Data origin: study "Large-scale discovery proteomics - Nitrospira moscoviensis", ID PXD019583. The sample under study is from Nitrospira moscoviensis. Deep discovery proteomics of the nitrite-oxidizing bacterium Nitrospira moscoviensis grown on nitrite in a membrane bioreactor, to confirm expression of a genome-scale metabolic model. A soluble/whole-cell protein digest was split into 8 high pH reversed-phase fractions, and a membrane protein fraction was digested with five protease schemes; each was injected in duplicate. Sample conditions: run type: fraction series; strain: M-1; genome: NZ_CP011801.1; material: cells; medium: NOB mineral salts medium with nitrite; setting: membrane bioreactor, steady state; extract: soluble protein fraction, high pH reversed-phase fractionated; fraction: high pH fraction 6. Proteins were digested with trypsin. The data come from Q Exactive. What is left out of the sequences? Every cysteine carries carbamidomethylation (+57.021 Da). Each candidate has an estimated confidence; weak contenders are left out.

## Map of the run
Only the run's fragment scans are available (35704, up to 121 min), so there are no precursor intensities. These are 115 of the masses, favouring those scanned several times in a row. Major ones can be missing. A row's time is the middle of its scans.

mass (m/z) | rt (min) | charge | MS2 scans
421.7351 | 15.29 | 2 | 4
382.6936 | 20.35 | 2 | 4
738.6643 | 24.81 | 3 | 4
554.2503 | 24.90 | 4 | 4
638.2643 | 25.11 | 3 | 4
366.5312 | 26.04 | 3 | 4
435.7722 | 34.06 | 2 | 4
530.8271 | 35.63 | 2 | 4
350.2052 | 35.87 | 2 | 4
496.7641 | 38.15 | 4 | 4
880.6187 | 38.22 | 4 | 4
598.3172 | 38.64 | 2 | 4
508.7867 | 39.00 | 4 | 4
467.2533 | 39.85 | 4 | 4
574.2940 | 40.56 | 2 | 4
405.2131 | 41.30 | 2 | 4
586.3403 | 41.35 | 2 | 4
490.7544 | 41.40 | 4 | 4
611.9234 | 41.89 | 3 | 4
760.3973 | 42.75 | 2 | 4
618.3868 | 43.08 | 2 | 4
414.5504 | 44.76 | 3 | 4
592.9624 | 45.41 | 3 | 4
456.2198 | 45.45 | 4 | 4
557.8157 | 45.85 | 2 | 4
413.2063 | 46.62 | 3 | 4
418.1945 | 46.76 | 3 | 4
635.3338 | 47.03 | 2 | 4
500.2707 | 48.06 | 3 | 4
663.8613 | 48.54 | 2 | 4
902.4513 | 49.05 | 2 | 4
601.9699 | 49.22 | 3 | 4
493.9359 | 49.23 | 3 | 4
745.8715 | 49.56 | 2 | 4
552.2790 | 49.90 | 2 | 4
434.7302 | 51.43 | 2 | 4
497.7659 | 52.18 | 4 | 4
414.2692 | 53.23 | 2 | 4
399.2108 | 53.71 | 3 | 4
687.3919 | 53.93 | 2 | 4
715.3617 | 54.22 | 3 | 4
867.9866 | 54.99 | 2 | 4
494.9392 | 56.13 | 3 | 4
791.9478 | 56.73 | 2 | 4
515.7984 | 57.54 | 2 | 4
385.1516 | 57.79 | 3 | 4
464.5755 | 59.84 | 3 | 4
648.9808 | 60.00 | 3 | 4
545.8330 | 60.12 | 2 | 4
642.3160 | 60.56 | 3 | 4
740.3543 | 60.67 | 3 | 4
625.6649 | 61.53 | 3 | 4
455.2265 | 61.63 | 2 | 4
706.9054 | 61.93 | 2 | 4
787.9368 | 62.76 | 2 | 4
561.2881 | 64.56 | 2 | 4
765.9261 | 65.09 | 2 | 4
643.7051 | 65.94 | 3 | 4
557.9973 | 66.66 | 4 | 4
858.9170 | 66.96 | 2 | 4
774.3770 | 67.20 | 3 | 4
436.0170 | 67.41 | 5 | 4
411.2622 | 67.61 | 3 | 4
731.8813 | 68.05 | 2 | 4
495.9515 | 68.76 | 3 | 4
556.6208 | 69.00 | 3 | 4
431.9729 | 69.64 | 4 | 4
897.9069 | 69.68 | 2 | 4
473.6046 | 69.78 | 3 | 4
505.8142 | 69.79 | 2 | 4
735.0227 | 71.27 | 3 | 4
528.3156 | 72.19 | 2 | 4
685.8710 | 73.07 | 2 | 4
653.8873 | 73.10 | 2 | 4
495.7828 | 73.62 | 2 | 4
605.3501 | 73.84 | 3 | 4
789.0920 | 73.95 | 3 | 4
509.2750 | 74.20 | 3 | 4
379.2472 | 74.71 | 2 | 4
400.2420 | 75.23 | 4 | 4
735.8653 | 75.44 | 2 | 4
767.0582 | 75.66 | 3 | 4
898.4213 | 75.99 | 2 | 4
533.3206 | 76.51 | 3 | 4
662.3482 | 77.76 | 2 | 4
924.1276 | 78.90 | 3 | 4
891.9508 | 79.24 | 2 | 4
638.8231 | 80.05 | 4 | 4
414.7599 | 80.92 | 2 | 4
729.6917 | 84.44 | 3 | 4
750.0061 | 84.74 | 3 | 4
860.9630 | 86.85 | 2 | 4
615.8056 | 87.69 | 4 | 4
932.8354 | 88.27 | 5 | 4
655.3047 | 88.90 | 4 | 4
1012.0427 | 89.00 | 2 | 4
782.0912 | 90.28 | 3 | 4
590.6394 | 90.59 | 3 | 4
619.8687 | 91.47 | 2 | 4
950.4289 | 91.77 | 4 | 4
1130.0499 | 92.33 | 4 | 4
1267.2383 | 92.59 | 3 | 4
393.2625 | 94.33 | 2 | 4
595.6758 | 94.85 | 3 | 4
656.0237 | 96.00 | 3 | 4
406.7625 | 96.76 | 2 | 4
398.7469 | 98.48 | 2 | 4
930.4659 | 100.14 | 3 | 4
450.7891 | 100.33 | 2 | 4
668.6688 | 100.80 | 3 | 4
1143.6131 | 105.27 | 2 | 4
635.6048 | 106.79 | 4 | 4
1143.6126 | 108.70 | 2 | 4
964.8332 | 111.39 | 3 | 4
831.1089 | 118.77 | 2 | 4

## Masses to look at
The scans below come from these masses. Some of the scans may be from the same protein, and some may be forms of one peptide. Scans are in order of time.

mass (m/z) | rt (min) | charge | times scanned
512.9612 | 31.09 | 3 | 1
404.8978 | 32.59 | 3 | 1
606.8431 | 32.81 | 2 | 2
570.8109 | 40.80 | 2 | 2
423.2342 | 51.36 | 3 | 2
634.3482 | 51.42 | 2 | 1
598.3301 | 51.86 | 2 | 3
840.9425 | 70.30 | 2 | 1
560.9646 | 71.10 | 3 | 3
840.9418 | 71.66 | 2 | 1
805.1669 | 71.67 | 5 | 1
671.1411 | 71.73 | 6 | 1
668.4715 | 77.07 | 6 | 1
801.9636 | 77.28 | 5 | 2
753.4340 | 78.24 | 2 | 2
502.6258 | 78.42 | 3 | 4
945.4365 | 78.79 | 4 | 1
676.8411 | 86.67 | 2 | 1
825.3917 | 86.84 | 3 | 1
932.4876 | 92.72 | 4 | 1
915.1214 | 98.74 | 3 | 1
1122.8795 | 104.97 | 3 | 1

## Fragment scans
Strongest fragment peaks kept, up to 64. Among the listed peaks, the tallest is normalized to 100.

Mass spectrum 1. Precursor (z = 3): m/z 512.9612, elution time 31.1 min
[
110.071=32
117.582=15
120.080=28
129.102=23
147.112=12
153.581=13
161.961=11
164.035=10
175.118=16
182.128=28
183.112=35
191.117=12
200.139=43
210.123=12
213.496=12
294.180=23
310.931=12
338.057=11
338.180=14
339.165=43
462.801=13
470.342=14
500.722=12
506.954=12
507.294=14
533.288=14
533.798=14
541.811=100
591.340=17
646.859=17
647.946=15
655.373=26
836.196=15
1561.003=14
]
Fragment ions: immonium F at 120.08, y1 at 175.12, a2 at 200.14, b2-H2O at 210.12, b3-H2O at 338.18, b3-NH3 at 339.17, prec-H2O³⁺ at 506.95, y10²⁺ at 541.81, y11²⁺ at 591.34, y12-NH3²⁺ at 646.86, y12²⁺ at 655.37
Sequences that fit:
- QVQVPGFRPGKAPR, strong

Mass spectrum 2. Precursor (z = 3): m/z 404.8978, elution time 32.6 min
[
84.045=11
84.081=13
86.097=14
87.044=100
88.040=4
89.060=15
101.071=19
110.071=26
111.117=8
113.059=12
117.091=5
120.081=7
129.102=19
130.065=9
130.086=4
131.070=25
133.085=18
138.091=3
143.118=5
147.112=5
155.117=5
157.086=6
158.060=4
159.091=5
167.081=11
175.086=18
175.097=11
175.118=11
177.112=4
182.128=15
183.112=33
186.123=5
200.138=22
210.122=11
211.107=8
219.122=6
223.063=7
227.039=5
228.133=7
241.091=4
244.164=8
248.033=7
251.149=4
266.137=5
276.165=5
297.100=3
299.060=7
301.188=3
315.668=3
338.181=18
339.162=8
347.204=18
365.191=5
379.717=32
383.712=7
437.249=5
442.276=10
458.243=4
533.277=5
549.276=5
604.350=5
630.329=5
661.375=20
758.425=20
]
Fragment ions: immonium Q-NH3 at 84.05, immonium K-NH3 at 84.08, a1 at 101.07, immonium F at 120.08, y1-H2O at 129.10, y1-NH3 at 130.09, y1 at 147.11, y2-H2O at 186.12, a2 at 200.14, b2-H2O at 210.12, b2-NH3 at 211.11, b2 at 228.13, y3 at 301.19, b3-H2O at 338.18, b3-NH3 at 339.16, y7²⁺ at 379.72, b4-H2O at 437.25, y5 at 604.35, y6 at 661.38, y7 at 758.43
Sequences that fit:
- QVQVPGFRPGK, very strong

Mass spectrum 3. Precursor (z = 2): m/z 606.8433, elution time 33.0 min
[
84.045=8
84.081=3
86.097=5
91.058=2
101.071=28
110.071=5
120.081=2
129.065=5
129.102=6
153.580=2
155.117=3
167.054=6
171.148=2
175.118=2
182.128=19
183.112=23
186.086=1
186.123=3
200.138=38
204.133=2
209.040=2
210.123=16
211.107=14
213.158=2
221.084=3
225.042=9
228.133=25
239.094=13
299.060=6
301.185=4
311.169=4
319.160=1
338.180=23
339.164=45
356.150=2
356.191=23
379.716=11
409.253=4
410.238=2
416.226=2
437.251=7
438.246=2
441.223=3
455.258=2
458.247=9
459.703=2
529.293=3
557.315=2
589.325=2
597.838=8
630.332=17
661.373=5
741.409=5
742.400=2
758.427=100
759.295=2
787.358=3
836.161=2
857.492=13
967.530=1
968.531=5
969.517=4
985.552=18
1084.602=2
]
Same neutral mass as scan 2, in a different charge state and at about the same time. The peaks in common include that scan's b2, y3, y6, y7 and y7²⁺.
Fragment ions: immonium Q-NH3 at 84.05, immonium K-NH3 at 84.08, a1 at 101.07, immonium F at 120.08, y1-H2O at 129.10, y2-H2O at 186.12, a2 at 200.14, y2 at 204.13, b2-H2O at 210.12, b2-NH3 at 211.11, b2 at 228.13, y3 at 301.19, b3-H2O at 338.18, b3-NH3 at 339.16, b3 at 356.19, y7²⁺ at 379.72, b4-H2O at 437.25, b4 at 455.26, PGFR internal at 458.25, prec-H2O²⁺ at 597.84, y6 at 661.37, y7 at 758.43, y8 at 857.49, y9-NH3 at 968.53, y9 at 985.55
Sequences that fit:
- QVQVPGFRPGK, very strong

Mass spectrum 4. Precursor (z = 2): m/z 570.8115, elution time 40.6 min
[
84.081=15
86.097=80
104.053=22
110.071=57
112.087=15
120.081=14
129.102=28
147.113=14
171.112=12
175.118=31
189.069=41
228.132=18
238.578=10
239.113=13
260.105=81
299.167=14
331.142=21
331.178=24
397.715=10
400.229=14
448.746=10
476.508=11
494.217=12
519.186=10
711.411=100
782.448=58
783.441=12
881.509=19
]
Fragment ions: immonium L/I at 86.10, immonium M at 104.05, immonium R-NH3 at 112.09, AV internal at 171.11, y1 at 175.12, b2 at 189.07, GAV internal at 228.13, b3 at 260.11, y6-NH3²⁺ at 299.17, y7 at 711.41, y8 at 782.45, y9 at 881.51
Sequences that fit:
- MGAVAPSLAAPR, strong

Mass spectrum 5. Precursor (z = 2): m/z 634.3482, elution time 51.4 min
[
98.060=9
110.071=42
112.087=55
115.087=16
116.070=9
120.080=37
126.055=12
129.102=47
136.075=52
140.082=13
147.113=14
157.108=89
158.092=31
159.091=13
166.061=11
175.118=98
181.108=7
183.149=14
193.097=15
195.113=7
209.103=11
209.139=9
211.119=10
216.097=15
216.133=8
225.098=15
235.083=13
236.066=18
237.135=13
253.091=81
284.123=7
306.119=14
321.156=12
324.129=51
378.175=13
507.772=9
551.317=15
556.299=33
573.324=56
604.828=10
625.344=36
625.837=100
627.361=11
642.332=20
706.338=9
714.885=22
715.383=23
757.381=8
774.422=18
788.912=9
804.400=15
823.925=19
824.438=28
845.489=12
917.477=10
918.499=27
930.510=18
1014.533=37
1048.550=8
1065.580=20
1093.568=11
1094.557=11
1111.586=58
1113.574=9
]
Fragment ions: immonium R-NH3 at 112.09, immonium F at 120.08, immonium Y at 136.08, y1-H2O at 157.11, y1-NH3 at 158.09, y1 at 175.12, PP internal at 195.11, b2-NH3 at 237.14, y2-NH3 at 321.16, y3-NH3 at 378.18, y8²⁺ at 507.77, y9²⁺ at 556.30, prec-H2O²⁺ at 625.34, prec-NH3²⁺ at 625.84, b5 at 627.36, b6 at 774.42, y6 at 804.40, y7 at 917.48, b8 at 930.51, y8 at 1014.53, a9 at 1065.58, b9 at 1093.57, y9-NH3 at 1094.56, y9 at 1111.59
Sequences that fit:
- RPPLYFVGYR, very strong

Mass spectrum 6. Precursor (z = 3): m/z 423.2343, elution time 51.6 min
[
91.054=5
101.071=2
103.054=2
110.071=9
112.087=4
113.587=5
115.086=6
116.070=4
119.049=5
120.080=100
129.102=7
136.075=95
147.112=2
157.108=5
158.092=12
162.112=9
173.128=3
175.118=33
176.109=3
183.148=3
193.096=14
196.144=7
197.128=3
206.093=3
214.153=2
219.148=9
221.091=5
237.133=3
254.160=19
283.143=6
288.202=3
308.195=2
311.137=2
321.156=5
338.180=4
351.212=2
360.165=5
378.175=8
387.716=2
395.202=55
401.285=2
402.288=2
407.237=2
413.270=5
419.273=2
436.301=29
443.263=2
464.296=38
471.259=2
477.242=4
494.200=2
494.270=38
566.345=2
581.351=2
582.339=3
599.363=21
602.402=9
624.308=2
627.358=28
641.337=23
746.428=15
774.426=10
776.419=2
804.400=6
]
The same neutral mass as scan 5, at another charge and at about the same time. Shared peaks include scan 5's b5, b6, y1 and y6.
Fragment ions: immonium R-NH3 at 112.09, immonium F at 120.08, immonium Y at 136.08, y1-H2O at 157.11, y1-NH3 at 158.09, y1 at 175.12, b3²⁺ at 176.11, GY-CO internal at 193.10, GY internal at 221.09, b2-NH3 at 237.13, b2 at 254.16, YF-CO internal at 283.14, PPL internal at 308.20, YF internal at 311.14, y2-NH3 at 321.16, y2 at 338.18, b3 at 351.21, y3-NH3 at 378.18, b6²⁺ at 387.72, y3 at 395.20, a4 at 436.30, b4 at 464.30, PPLY internal at 471.26, y4-NH3 at 477.24, y4 at 494.27, a5 at 599.36, y5-NH3 at 624.31, b5 at 627.36, y5 at 641.34, a6 at 746.43, b6 at 774.43, y6 at 804.40
Sequences that fit:
- RPPLYFVGYR, very strong

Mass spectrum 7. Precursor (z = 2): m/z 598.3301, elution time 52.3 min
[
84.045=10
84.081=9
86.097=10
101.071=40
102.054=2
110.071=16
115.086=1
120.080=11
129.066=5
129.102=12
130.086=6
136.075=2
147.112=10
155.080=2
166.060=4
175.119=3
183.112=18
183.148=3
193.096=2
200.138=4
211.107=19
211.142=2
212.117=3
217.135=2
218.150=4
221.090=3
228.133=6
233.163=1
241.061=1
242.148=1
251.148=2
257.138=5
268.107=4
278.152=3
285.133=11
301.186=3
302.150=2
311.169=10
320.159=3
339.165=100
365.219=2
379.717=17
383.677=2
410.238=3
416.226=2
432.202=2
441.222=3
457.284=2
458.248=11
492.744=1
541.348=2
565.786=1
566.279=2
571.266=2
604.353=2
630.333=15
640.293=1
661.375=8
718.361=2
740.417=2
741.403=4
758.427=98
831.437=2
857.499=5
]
Relative to scan 2, this peptide measures about 17.03 Da lighter. The peaks in common include that scan's y1, y3, y5, y6, y7 and y7²⁺. Shifted by that mass: that scan's b2 to 211.11.
Fragment ions: a1 at 84.05, immonium K-NH3 at 84.08, immonium Q at 101.07, immonium F at 120.08, y1-H2O at 129.10, y1-NH3 at 130.09, y1 at 147.11, PG internal at 155.08, a2 at 183.11, b2-H2O at 193.10, VQ-CO internal at 200.14, b2 at 211.11, VQ internal at 228.13, y3 at 301.19, PGF internal at 302.15, a3 at 311.17, b3 at 339.17, y7²⁺ at 379.72, y4 at 457.28, PGFR internal at 458.25, y5 at 604.35, y6 at 661.38, y7-NH3 at 741.40, y7 at 758.43, y8 at 857.50
Sequences that fit:
- [Gln->pyro-Glu]-QVQVPGFRPGK, very strong

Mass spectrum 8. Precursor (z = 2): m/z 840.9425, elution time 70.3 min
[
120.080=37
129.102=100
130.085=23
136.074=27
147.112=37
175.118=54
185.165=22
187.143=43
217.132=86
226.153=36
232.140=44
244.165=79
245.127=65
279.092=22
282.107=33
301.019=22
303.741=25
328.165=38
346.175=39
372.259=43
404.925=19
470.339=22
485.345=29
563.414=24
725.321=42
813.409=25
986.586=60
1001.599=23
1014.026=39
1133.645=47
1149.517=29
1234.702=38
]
Fragment ions: immonium F at 120.08, y1-H2O at 129.10, y1-NH3 at 130.09, y1 at 147.11, y2-H2O at 226.15, y2 at 244.17, b3-H2O at 282.11, PFT-H2O internal at 328.17, PFT internal at 346.18, y3 at 372.26, y4 at 485.35, y9 at 986.59, y10 at 1133.65, y11 at 1234.70
Sequences that fit:
- DSPFTFTATVEIKPK, very strong

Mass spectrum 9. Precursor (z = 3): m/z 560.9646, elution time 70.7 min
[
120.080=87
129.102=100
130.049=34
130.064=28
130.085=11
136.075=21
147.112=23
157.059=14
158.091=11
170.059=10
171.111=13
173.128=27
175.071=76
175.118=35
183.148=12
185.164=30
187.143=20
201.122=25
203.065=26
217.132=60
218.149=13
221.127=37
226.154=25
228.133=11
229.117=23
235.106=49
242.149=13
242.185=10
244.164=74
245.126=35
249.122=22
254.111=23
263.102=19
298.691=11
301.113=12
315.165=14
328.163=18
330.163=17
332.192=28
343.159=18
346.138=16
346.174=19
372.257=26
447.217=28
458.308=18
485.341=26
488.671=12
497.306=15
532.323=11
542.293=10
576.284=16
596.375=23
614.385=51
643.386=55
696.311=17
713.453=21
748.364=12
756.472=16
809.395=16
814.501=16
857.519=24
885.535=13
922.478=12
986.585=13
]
Same neutral mass as scan 8, at another charge and at about the same time. The peaks in common include that scan's y1, y2, y3, y4 and y9.
Fragment ions: immonium F at 120.08, y1-H2O at 129.10, y1-NH3 at 130.09, y1 at 147.11, a2 at 175.07, b2 at 203.07, y2-H2O at 226.15, y2 at 244.16, y5-H2O²⁺ at 298.69, PFT-H2O internal at 328.16, TVE internal at 330.16, PFT internal at 346.17, y3 at 372.26, y4 at 485.34, y5-H2O at 596.38, y5 at 614.39, y6 at 713.45, y7 at 814.50, y8 at 885.54, y9 at 986.59
Sequences that fit:
- DSPFTFTATVEIKPK, very strong

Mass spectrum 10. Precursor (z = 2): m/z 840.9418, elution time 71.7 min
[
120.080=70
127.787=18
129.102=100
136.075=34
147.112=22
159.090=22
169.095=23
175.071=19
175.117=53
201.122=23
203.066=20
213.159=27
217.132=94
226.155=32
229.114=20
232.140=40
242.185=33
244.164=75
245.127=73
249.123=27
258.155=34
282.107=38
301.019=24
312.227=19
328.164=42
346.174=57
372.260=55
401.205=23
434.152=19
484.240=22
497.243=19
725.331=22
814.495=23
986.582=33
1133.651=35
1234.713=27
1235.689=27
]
Same precursor as scan 8. Shared peaks include scan 8's y1, y2, y3, y9, y10 and y11.
Fragment ions: immonium F at 120.08, y1-H2O at 129.10, y1 at 147.11, a2 at 175.07, b2 at 203.07, y2-H2O at 226.16, y2 at 244.16, b3-H2O at 282.11, PFT-H2O internal at 328.16, PFT internal at 346.17, y3 at 372.26, ATVE internal at 401.21, y7 at 814.50, y9 at 986.58, y10 at 1133.65, y11 at 1234.71
Sequences that fit:
- DSPFTFTATVEIKPK, very strong

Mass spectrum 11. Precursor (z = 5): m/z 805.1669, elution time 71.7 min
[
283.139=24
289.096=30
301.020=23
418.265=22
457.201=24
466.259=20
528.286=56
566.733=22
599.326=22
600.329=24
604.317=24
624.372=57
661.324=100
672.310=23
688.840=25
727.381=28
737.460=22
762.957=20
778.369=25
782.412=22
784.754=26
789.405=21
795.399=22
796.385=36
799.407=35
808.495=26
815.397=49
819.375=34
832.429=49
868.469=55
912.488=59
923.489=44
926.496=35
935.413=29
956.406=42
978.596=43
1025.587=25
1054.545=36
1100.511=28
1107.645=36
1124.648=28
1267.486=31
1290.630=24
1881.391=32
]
Fragment ions: y4 at 418.27, b6 at 672.31, y21³⁺ at 795.40, b7 at 819.38, y8 at 868.47, b25³⁺ at 956.41, y9 at 1054.55, b11 at 1267.49
Sequences that fit:
- DRPMTAFM[Oxidation]ADDHMTVTHDDSARPDHVWSYSLGLTK isolated at M+2, weak
- DRPMTAFMADDHM[Oxidation]TVTHDDSARPDHVWSYSLGLTK isolated at M+2, very weak
The fragments leave the site open.

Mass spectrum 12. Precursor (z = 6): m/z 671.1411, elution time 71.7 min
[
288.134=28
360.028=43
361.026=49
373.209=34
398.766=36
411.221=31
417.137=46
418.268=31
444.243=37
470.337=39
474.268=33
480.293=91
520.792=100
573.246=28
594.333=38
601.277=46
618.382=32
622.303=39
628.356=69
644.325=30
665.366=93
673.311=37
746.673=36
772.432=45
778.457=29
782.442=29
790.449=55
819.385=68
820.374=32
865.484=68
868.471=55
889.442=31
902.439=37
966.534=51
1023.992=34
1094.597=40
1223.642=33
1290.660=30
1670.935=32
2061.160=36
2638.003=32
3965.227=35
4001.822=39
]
Fragment ions: y4 at 418.27, b5 at 601.28, y6 at 618.38, b7 at 819.39, y8 at 868.47, y18²⁺ at 1023.99, y11 at 1290.66
Sequences that fit:
- DRPMTAFMADDHM[Oxidation]TVTHDDSARPDHVWSYSLGLTK isolated at M+2, very weak
- DRPMTAFM[Oxidation]ADDHMTVTHDDSARPDHVWSYSLGLTK isolated at M+2, very weak
The fragments leave the site open.

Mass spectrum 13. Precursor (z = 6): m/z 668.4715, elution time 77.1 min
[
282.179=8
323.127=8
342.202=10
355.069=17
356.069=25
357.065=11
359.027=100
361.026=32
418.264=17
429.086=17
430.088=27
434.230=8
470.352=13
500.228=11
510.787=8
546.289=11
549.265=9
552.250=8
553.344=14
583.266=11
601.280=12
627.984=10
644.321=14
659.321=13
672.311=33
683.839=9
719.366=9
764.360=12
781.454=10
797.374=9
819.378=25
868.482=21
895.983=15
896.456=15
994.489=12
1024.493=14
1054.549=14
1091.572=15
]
Fragment ions: y4 at 418.26, b4 at 500.23, b5-H2O at 583.27, b5 at 601.28, a6 at 644.32, b6 at 672.31, y7 at 781.45, b7 at 819.38, y8 at 868.48, y9 at 1054.55
Sequences that fit:
- DRPMTAFMADDHMTVTHDDSARPDHVWSYSLGLTK isolated at M+2, weak

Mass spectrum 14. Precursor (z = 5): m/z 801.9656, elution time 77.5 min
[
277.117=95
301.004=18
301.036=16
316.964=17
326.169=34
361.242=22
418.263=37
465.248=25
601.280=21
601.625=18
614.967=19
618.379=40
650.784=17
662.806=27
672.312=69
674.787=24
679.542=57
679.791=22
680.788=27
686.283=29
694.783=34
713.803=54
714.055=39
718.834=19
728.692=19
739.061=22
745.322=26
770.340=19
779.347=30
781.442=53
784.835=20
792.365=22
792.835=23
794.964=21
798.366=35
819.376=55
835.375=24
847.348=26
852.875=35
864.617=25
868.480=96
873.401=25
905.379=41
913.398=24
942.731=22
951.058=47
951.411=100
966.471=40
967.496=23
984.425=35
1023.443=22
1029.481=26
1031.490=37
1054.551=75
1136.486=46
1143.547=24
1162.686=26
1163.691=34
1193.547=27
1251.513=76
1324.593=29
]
Fragment ions: y3 at 361.24, y4 at 418.26, b5 at 601.28, y6 at 618.38, b6 at 672.31, b12-NH3²⁺ at 686.28, b12²⁺ at 694.78, y19³⁺ at 728.69, y7 at 781.44, b7 at 819.38, y8 at 868.48, b24³⁺ at 905.38, b25³⁺ at 951.06, y17²⁺ at 966.47, y9 at 1054.55, b10 at 1136.49, b11 at 1251.51
Sequences that fit:
- DRPMTAFMADDHMTVTHDDSARPDHVWSYSLGLTK isolated at M+2, strong

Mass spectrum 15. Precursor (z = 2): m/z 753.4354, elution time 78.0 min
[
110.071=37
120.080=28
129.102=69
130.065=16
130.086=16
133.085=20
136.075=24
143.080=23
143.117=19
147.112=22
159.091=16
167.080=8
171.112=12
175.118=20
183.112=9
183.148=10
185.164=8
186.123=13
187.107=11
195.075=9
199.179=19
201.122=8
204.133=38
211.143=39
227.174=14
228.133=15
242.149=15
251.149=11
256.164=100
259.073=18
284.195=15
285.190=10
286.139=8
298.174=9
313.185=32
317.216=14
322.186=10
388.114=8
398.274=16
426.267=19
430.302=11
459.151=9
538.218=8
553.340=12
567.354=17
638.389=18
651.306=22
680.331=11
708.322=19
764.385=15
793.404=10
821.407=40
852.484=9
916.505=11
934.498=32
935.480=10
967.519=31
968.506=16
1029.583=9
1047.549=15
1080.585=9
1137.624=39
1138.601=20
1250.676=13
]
Fragment ions: immonium H at 110.07, y1-H2O at 129.10, y1-NH3 at 130.09, b2 at 143.08, y1 at 147.11, y2-H2O at 186.12, y2-NH3 at 187.11, y2 at 204.13, b3 at 256.16, ILG internal at 284.20, GID internal at 286.14, y3 at 317.22, AHL internal at 322.19, a5 at 398.27, b5 at 426.27, y4 at 430.30, y5 at 567.35, y6 at 638.39, y8 at 852.48, y9 at 967.52, y10 at 1080.59, y11 at 1137.62
Sequences that fit:
- AAILGIDVDAHLIGK, very strong

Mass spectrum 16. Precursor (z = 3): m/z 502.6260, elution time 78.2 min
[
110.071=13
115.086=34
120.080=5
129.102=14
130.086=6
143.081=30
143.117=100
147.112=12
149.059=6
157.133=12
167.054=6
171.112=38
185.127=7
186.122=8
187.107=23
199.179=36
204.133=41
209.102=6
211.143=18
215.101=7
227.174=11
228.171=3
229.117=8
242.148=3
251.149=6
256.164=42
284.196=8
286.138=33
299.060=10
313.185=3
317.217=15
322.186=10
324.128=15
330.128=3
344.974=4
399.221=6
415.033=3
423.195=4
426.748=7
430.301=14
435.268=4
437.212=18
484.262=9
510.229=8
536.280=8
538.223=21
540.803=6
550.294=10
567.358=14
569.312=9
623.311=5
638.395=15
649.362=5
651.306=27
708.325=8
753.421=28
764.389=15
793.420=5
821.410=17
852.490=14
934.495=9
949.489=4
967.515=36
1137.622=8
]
The same neutral mass as scan 15, at another charge and at about the same time. Recurring here: scan 15's y2, y3, y4, y5, y6, y8, y9 and y11.
Fragment ions: immonium H at 110.07, a2 at 115.09, y1-H2O at 129.10, y1-NH3 at 130.09, b2 at 143.08, LG-CO internal at 143.12, y1 at 147.11, AI-CO internal at 157.13, LG internal at 171.11, AI internal at 185.13, y2-H2O at 186.12, y2-NH3 at 187.11, IL-CO internal at 199.18, y2 at 204.13, AH internal at 209.10, DV internal at 215.10, IL internal at 227.17, a3 at 228.17, ID internal at 229.12, HL internal at 251.15, b3 at 256.16, ILG internal at 284.20, GID internal at 286.14, y3 at 317.22, AHL internal at 322.19, DAH internal at 324.13, DVD internal at 330.13, LGID internal at 399.22, VDAH internal at 423.20, y8²⁺ at 426.75, y4 at 430.30, AHLI internal at 435.27, DAHL internal at 437.21, y9²⁺ at 484.26, y10²⁺ at 540.80, y5 at 567.36, y11²⁺ at 569.31, y6 at 638.40, y7 at 753.42, y8 at 852.49, y9 at 967.52, y11 at 1137.62
Sequences that fit:
- AAILGIDVDAHLIGK, very strong

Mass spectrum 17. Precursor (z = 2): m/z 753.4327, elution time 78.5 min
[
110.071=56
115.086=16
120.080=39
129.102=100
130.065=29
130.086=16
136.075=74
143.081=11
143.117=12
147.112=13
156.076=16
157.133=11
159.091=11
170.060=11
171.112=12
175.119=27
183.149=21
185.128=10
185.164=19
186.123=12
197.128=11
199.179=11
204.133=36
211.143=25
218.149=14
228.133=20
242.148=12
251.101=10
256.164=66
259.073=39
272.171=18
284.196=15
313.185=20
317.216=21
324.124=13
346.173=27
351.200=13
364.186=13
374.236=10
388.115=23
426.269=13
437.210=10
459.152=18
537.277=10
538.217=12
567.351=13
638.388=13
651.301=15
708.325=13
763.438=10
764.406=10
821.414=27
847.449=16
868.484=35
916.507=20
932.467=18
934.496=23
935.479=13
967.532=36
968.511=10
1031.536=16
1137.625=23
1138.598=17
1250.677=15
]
Same neutral mass as scan 16, in a different charge state and at about the same time. Shared peaks include that scan's b2, b3, y1, y2, y3, y5, y6 and y11.
Fragment ions: immonium H at 110.07, a2 at 115.09, y1-H2O at 129.10, y1-NH3 at 130.09, b2 at 143.08, y1 at 147.11, y2-H2O at 186.12, y2 at 204.13, b3 at 256.16, ILG internal at 284.20, y3 at 317.22, b5 at 426.27, DAHL internal at 437.21, y5 at 567.35, y6 at 638.39, b9 at 868.48, y11 at 1137.63
Sequences that fit:
- AAILGIDVDAHLIGK, very strong

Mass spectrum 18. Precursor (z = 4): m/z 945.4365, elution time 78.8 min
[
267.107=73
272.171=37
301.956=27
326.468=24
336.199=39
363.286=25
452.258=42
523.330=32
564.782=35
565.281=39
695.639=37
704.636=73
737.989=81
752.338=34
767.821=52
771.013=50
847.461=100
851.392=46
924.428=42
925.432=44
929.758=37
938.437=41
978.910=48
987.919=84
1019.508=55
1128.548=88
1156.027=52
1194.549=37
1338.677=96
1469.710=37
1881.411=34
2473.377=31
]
Fragment ions: b2 at 267.11, HVV internal at 336.20, y10²⁺ at 564.78, y10²⁺ 13C at 565.28, b19³⁺ at 704.64, b18-H2O²⁺ at 978.91, b18²⁺ at 987.92, y10 at 1128.55, y12 at 1338.68, y13 at 1469.71
Sequences that fit:
- HEEGSPESWQATHGPWSAHVVMPLPMTHVADVMK, weak

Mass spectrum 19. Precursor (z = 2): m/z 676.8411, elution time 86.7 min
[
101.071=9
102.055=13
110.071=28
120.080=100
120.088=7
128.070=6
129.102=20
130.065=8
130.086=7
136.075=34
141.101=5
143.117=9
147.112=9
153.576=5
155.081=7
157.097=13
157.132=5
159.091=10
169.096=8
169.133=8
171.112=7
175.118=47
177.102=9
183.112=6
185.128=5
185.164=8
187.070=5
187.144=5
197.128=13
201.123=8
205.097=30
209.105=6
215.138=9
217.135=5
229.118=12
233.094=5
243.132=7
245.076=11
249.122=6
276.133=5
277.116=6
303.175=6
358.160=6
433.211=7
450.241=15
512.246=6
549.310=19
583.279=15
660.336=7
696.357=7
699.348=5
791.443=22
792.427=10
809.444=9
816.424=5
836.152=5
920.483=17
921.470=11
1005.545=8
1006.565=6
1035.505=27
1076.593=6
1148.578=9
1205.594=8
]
Fragment ions: immonium Q at 101.07, immonium E at 102.06, immonium F at 120.08, GL-CO internal at 143.12, GL internal at 171.11, y1 at 175.12, a2 at 177.10, LD-CO internal at 201.12, b2 at 205.10, EI-CO internal at 215.14, LD internal at 229.12, EI internal at 243.13, DE internal at 245.08, FQ internal at 276.13, y2 at 303.18, LDE internal at 358.16, b4 at 433.21, y3 at 450.24, y4 at 549.31, y5-H2O at 660.34, y6 at 791.44, y7 at 920.48, y8 at 1035.51, y9 at 1148.58, y10 at 1205.59
Sequences that fit:
- FGLDEIEVFQR, very strong

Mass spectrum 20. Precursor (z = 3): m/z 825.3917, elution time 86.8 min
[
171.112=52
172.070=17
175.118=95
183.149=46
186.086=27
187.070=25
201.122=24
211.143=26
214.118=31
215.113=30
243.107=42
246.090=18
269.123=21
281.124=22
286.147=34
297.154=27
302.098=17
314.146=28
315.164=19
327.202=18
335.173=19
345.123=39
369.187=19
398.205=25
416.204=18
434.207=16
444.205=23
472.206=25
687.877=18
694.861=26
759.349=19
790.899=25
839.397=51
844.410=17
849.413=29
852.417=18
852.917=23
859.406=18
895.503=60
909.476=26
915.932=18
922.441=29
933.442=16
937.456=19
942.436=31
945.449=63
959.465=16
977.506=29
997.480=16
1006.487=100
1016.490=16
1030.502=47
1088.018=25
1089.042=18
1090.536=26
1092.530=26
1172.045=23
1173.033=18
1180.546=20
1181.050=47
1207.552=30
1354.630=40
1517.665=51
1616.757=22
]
Fragment ions: nothing assigned
Sequences that fit: unassigned
Some peaks fit a peptide that may have been co-isolated: AGGGAMNSLTVYFDDKTNMDQLK, 3+, precursor 826.05. Ions: b3 at 186.09, b4 at 243.11, b5 at 314.15, b9 at 759.35, y7 at 849.41, b11 at 959.47, y8 at 977.51, y9 at 1092.53, y11 at 1354.63, y13 at 1616.76

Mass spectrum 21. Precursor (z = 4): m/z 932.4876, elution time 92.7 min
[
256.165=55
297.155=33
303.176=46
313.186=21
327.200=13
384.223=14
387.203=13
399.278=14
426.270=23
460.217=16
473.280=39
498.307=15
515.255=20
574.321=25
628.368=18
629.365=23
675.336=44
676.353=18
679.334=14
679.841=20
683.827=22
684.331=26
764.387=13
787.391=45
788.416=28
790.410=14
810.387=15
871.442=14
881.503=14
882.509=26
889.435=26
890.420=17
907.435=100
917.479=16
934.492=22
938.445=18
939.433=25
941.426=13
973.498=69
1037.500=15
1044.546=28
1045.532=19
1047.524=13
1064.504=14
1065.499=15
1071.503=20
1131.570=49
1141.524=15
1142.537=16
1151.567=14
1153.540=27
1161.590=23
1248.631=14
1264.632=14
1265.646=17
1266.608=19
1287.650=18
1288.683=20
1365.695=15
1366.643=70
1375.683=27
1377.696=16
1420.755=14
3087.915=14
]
Fragment ions: b3 at 256.17, PQA internal at 297.16, y2 at 303.18, b5 at 426.27, PQAY internal at 460.22, y4 at 515.26, y12²⁺ at 683.83, y12²⁺ 13C at 684.33, y7 at 810.39, y8 at 907.44, y10 at 1141.52, y10 13C at 1142.54, y12 at 1366.64
Sequences that fit:
- AAILGIDVDAHLIGKTEGEIVEIPQAYPASHPDQR isolated at M+3, weak

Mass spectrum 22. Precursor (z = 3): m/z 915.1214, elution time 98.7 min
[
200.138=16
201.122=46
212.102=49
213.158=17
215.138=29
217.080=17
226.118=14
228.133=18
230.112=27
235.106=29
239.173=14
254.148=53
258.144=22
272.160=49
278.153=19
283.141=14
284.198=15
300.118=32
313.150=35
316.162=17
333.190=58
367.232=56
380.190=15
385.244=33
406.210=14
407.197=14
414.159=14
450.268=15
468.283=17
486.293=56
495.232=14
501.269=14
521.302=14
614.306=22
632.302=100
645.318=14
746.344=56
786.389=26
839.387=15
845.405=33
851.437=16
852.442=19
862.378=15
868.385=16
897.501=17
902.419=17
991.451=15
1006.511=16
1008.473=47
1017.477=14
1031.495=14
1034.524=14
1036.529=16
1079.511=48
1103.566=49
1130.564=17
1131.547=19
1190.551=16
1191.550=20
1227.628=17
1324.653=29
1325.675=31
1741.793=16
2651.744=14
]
Fragment ions: GTA-H2O internal at 212.10, GTA internal at 230.11, b3-H2O at 254.15, b3 at 272.16, PSD internal at 300.12, y2-NH3 at 316.16, y2 at 333.19, b4-H2O at 367.23, b4 at 385.24, NPSD internal at 414.16, y5 at 632.30, y6 at 746.34, y7 at 845.41, y8-NH3 at 991.45, y8 at 1008.47, y9 at 1079.51, y10-NH3 at 1190.55, y10-NH3 13C at 1191.55
Sequences that fit:
- GLTLLTQGTAYDVTTQAYVNPSDWK isolated at M+1, strong

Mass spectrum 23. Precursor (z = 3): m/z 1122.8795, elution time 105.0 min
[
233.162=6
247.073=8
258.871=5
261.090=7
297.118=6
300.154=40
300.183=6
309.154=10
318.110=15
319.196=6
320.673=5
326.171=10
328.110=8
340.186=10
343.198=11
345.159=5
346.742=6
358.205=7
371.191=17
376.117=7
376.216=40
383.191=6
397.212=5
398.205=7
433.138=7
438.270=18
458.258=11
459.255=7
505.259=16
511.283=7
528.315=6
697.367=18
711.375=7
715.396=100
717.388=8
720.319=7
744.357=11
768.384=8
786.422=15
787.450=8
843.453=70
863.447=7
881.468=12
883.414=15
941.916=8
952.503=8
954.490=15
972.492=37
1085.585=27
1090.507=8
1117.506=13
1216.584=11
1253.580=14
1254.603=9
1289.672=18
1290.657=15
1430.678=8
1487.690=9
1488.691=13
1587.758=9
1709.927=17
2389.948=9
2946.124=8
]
Fragment ions: b3 at 300.15, y3 at 319.20, PLE internal at 340.19, a4 at 343.20, y7²⁺ at 358.21, b4 at 371.19, y4 at 376.22, y5 at 505.26, PAGTAL internal at 511.28, y7 at 715.40, b9 at 768.38, y8 at 786.42, y9 at 843.45, b10-H2O at 863.45, b10 at 881.47, b11 at 952.50, y10-H2O at 954.49, y10 at 972.49, y11 at 1085.59, b14 at 1253.58, y13 at 1289.67, b16 at 1487.69, b16 13C at 1488.69
Sequences that fit:
- LDAAPAGTALAEGDYAVVDM[Oxidation]EGFLEGAPLEGTAK isolated at M+1, strong

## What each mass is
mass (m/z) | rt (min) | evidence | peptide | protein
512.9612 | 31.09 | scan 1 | QVQVPGFRPGKAPR | tig
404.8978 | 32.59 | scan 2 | QVQVPGFRPGK | tig
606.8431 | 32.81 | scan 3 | QVQVPGFRPGK | tig
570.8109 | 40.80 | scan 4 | MGAVAPSLAAPR | DUF4261 domain-containing protein (A0A0K2GIA8)
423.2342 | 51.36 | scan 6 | RPPLYFVGYR | DUF4261 domain-containing protein (A0A0K2GIA8)
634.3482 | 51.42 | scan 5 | RPPLYFVGYR | DUF4261 domain-containing protein (A0A0K2GIA8)
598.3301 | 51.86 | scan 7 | [Gln->pyro-Glu]-QVQVPGFRPGK | tig
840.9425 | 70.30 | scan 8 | DSPFTFTATVEIKPK | tig
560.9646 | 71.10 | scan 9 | DSPFTFTATVEIKPK | tig
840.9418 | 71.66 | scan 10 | DSPFTFTATVEIKPK | tig
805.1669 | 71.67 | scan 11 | DRPMTAFM[Oxidation]ADDHMTVTHDDSARPDHVWSYSLGLTK isolated at M+2 (only a guess) | DUF4261 domain-containing protein (A0A0K2GIA8), if the peptide is right
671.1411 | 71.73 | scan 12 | DRPMTAFMADDHM[Oxidation]TVTHDDSARPDHVWSYSLGLTK isolated at M+2 (only a guess) | DUF4261 domain-containing protein (A0A0K2GIA8), if the peptide is right
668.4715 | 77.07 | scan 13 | DRPMTAFMADDHMTVTHDDSARPDHVWSYSLGLTK isolated at M+2 (uncertain) | DUF4261 domain-containing protein (A0A0K2GIA8), if the peptide is right
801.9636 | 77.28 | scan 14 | DRPMTAFMADDHMTVTHDDSARPDHVWSYSLGLTK isolated at M+2 | DUF4261 domain-containing protein (A0A0K2GIA8)
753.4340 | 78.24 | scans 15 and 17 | AAILGIDVDAHLIGK | tig
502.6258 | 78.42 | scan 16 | AAILGIDVDAHLIGK | tig
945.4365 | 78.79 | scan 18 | HEEGSPESWQATHGPWSAHVVMPLPMTHVADVMK (uncertain) | DUF4261 domain-containing protein (A0A0K2GIA8), if the peptide is right
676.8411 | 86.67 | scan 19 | FGLDEIEVFQR | DUF4261 domain-containing protein (A0A0K2GIA8)
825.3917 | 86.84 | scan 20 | unknown | -
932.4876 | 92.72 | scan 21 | AAILGIDVDAHLIGKTEGEIVEIPQAYPASHPDQR isolated at M+3 (uncertain) | tig, if the peptide is right
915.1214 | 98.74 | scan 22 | GLTLLTQGTAYDVTTQAYVNPSDWK isolated at M+1 | DUF4261 domain-containing protein (A0A0K2GIA8)
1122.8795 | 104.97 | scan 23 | LDAAPAGTALAEGDYAVVDM[Oxidation]EGFLEGAPLEGTAK isolated at M+1 | tig

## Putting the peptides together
- Scans 1, 2, 3, 7, 8, 9, 10, 15, 16, 17 and 23: 5 peptides of Trigger factor (tig, A0A0K2G6S9). These scans cover residues 40-53, 104-118, 158-191 and 202-216 of its 440 residues. Scan 21 may belong here too.
- Scans 4, 5, 6, 14, 19 and 22: 5 peptides of DUF4261 domain-containing protein (NITMOv2_4327, A0A0K2GIA8). These scans cover residues 14-23, 90-101 and 116-186 of its 249 residues. Scans 11, 12, 13 and 18 may belong here too.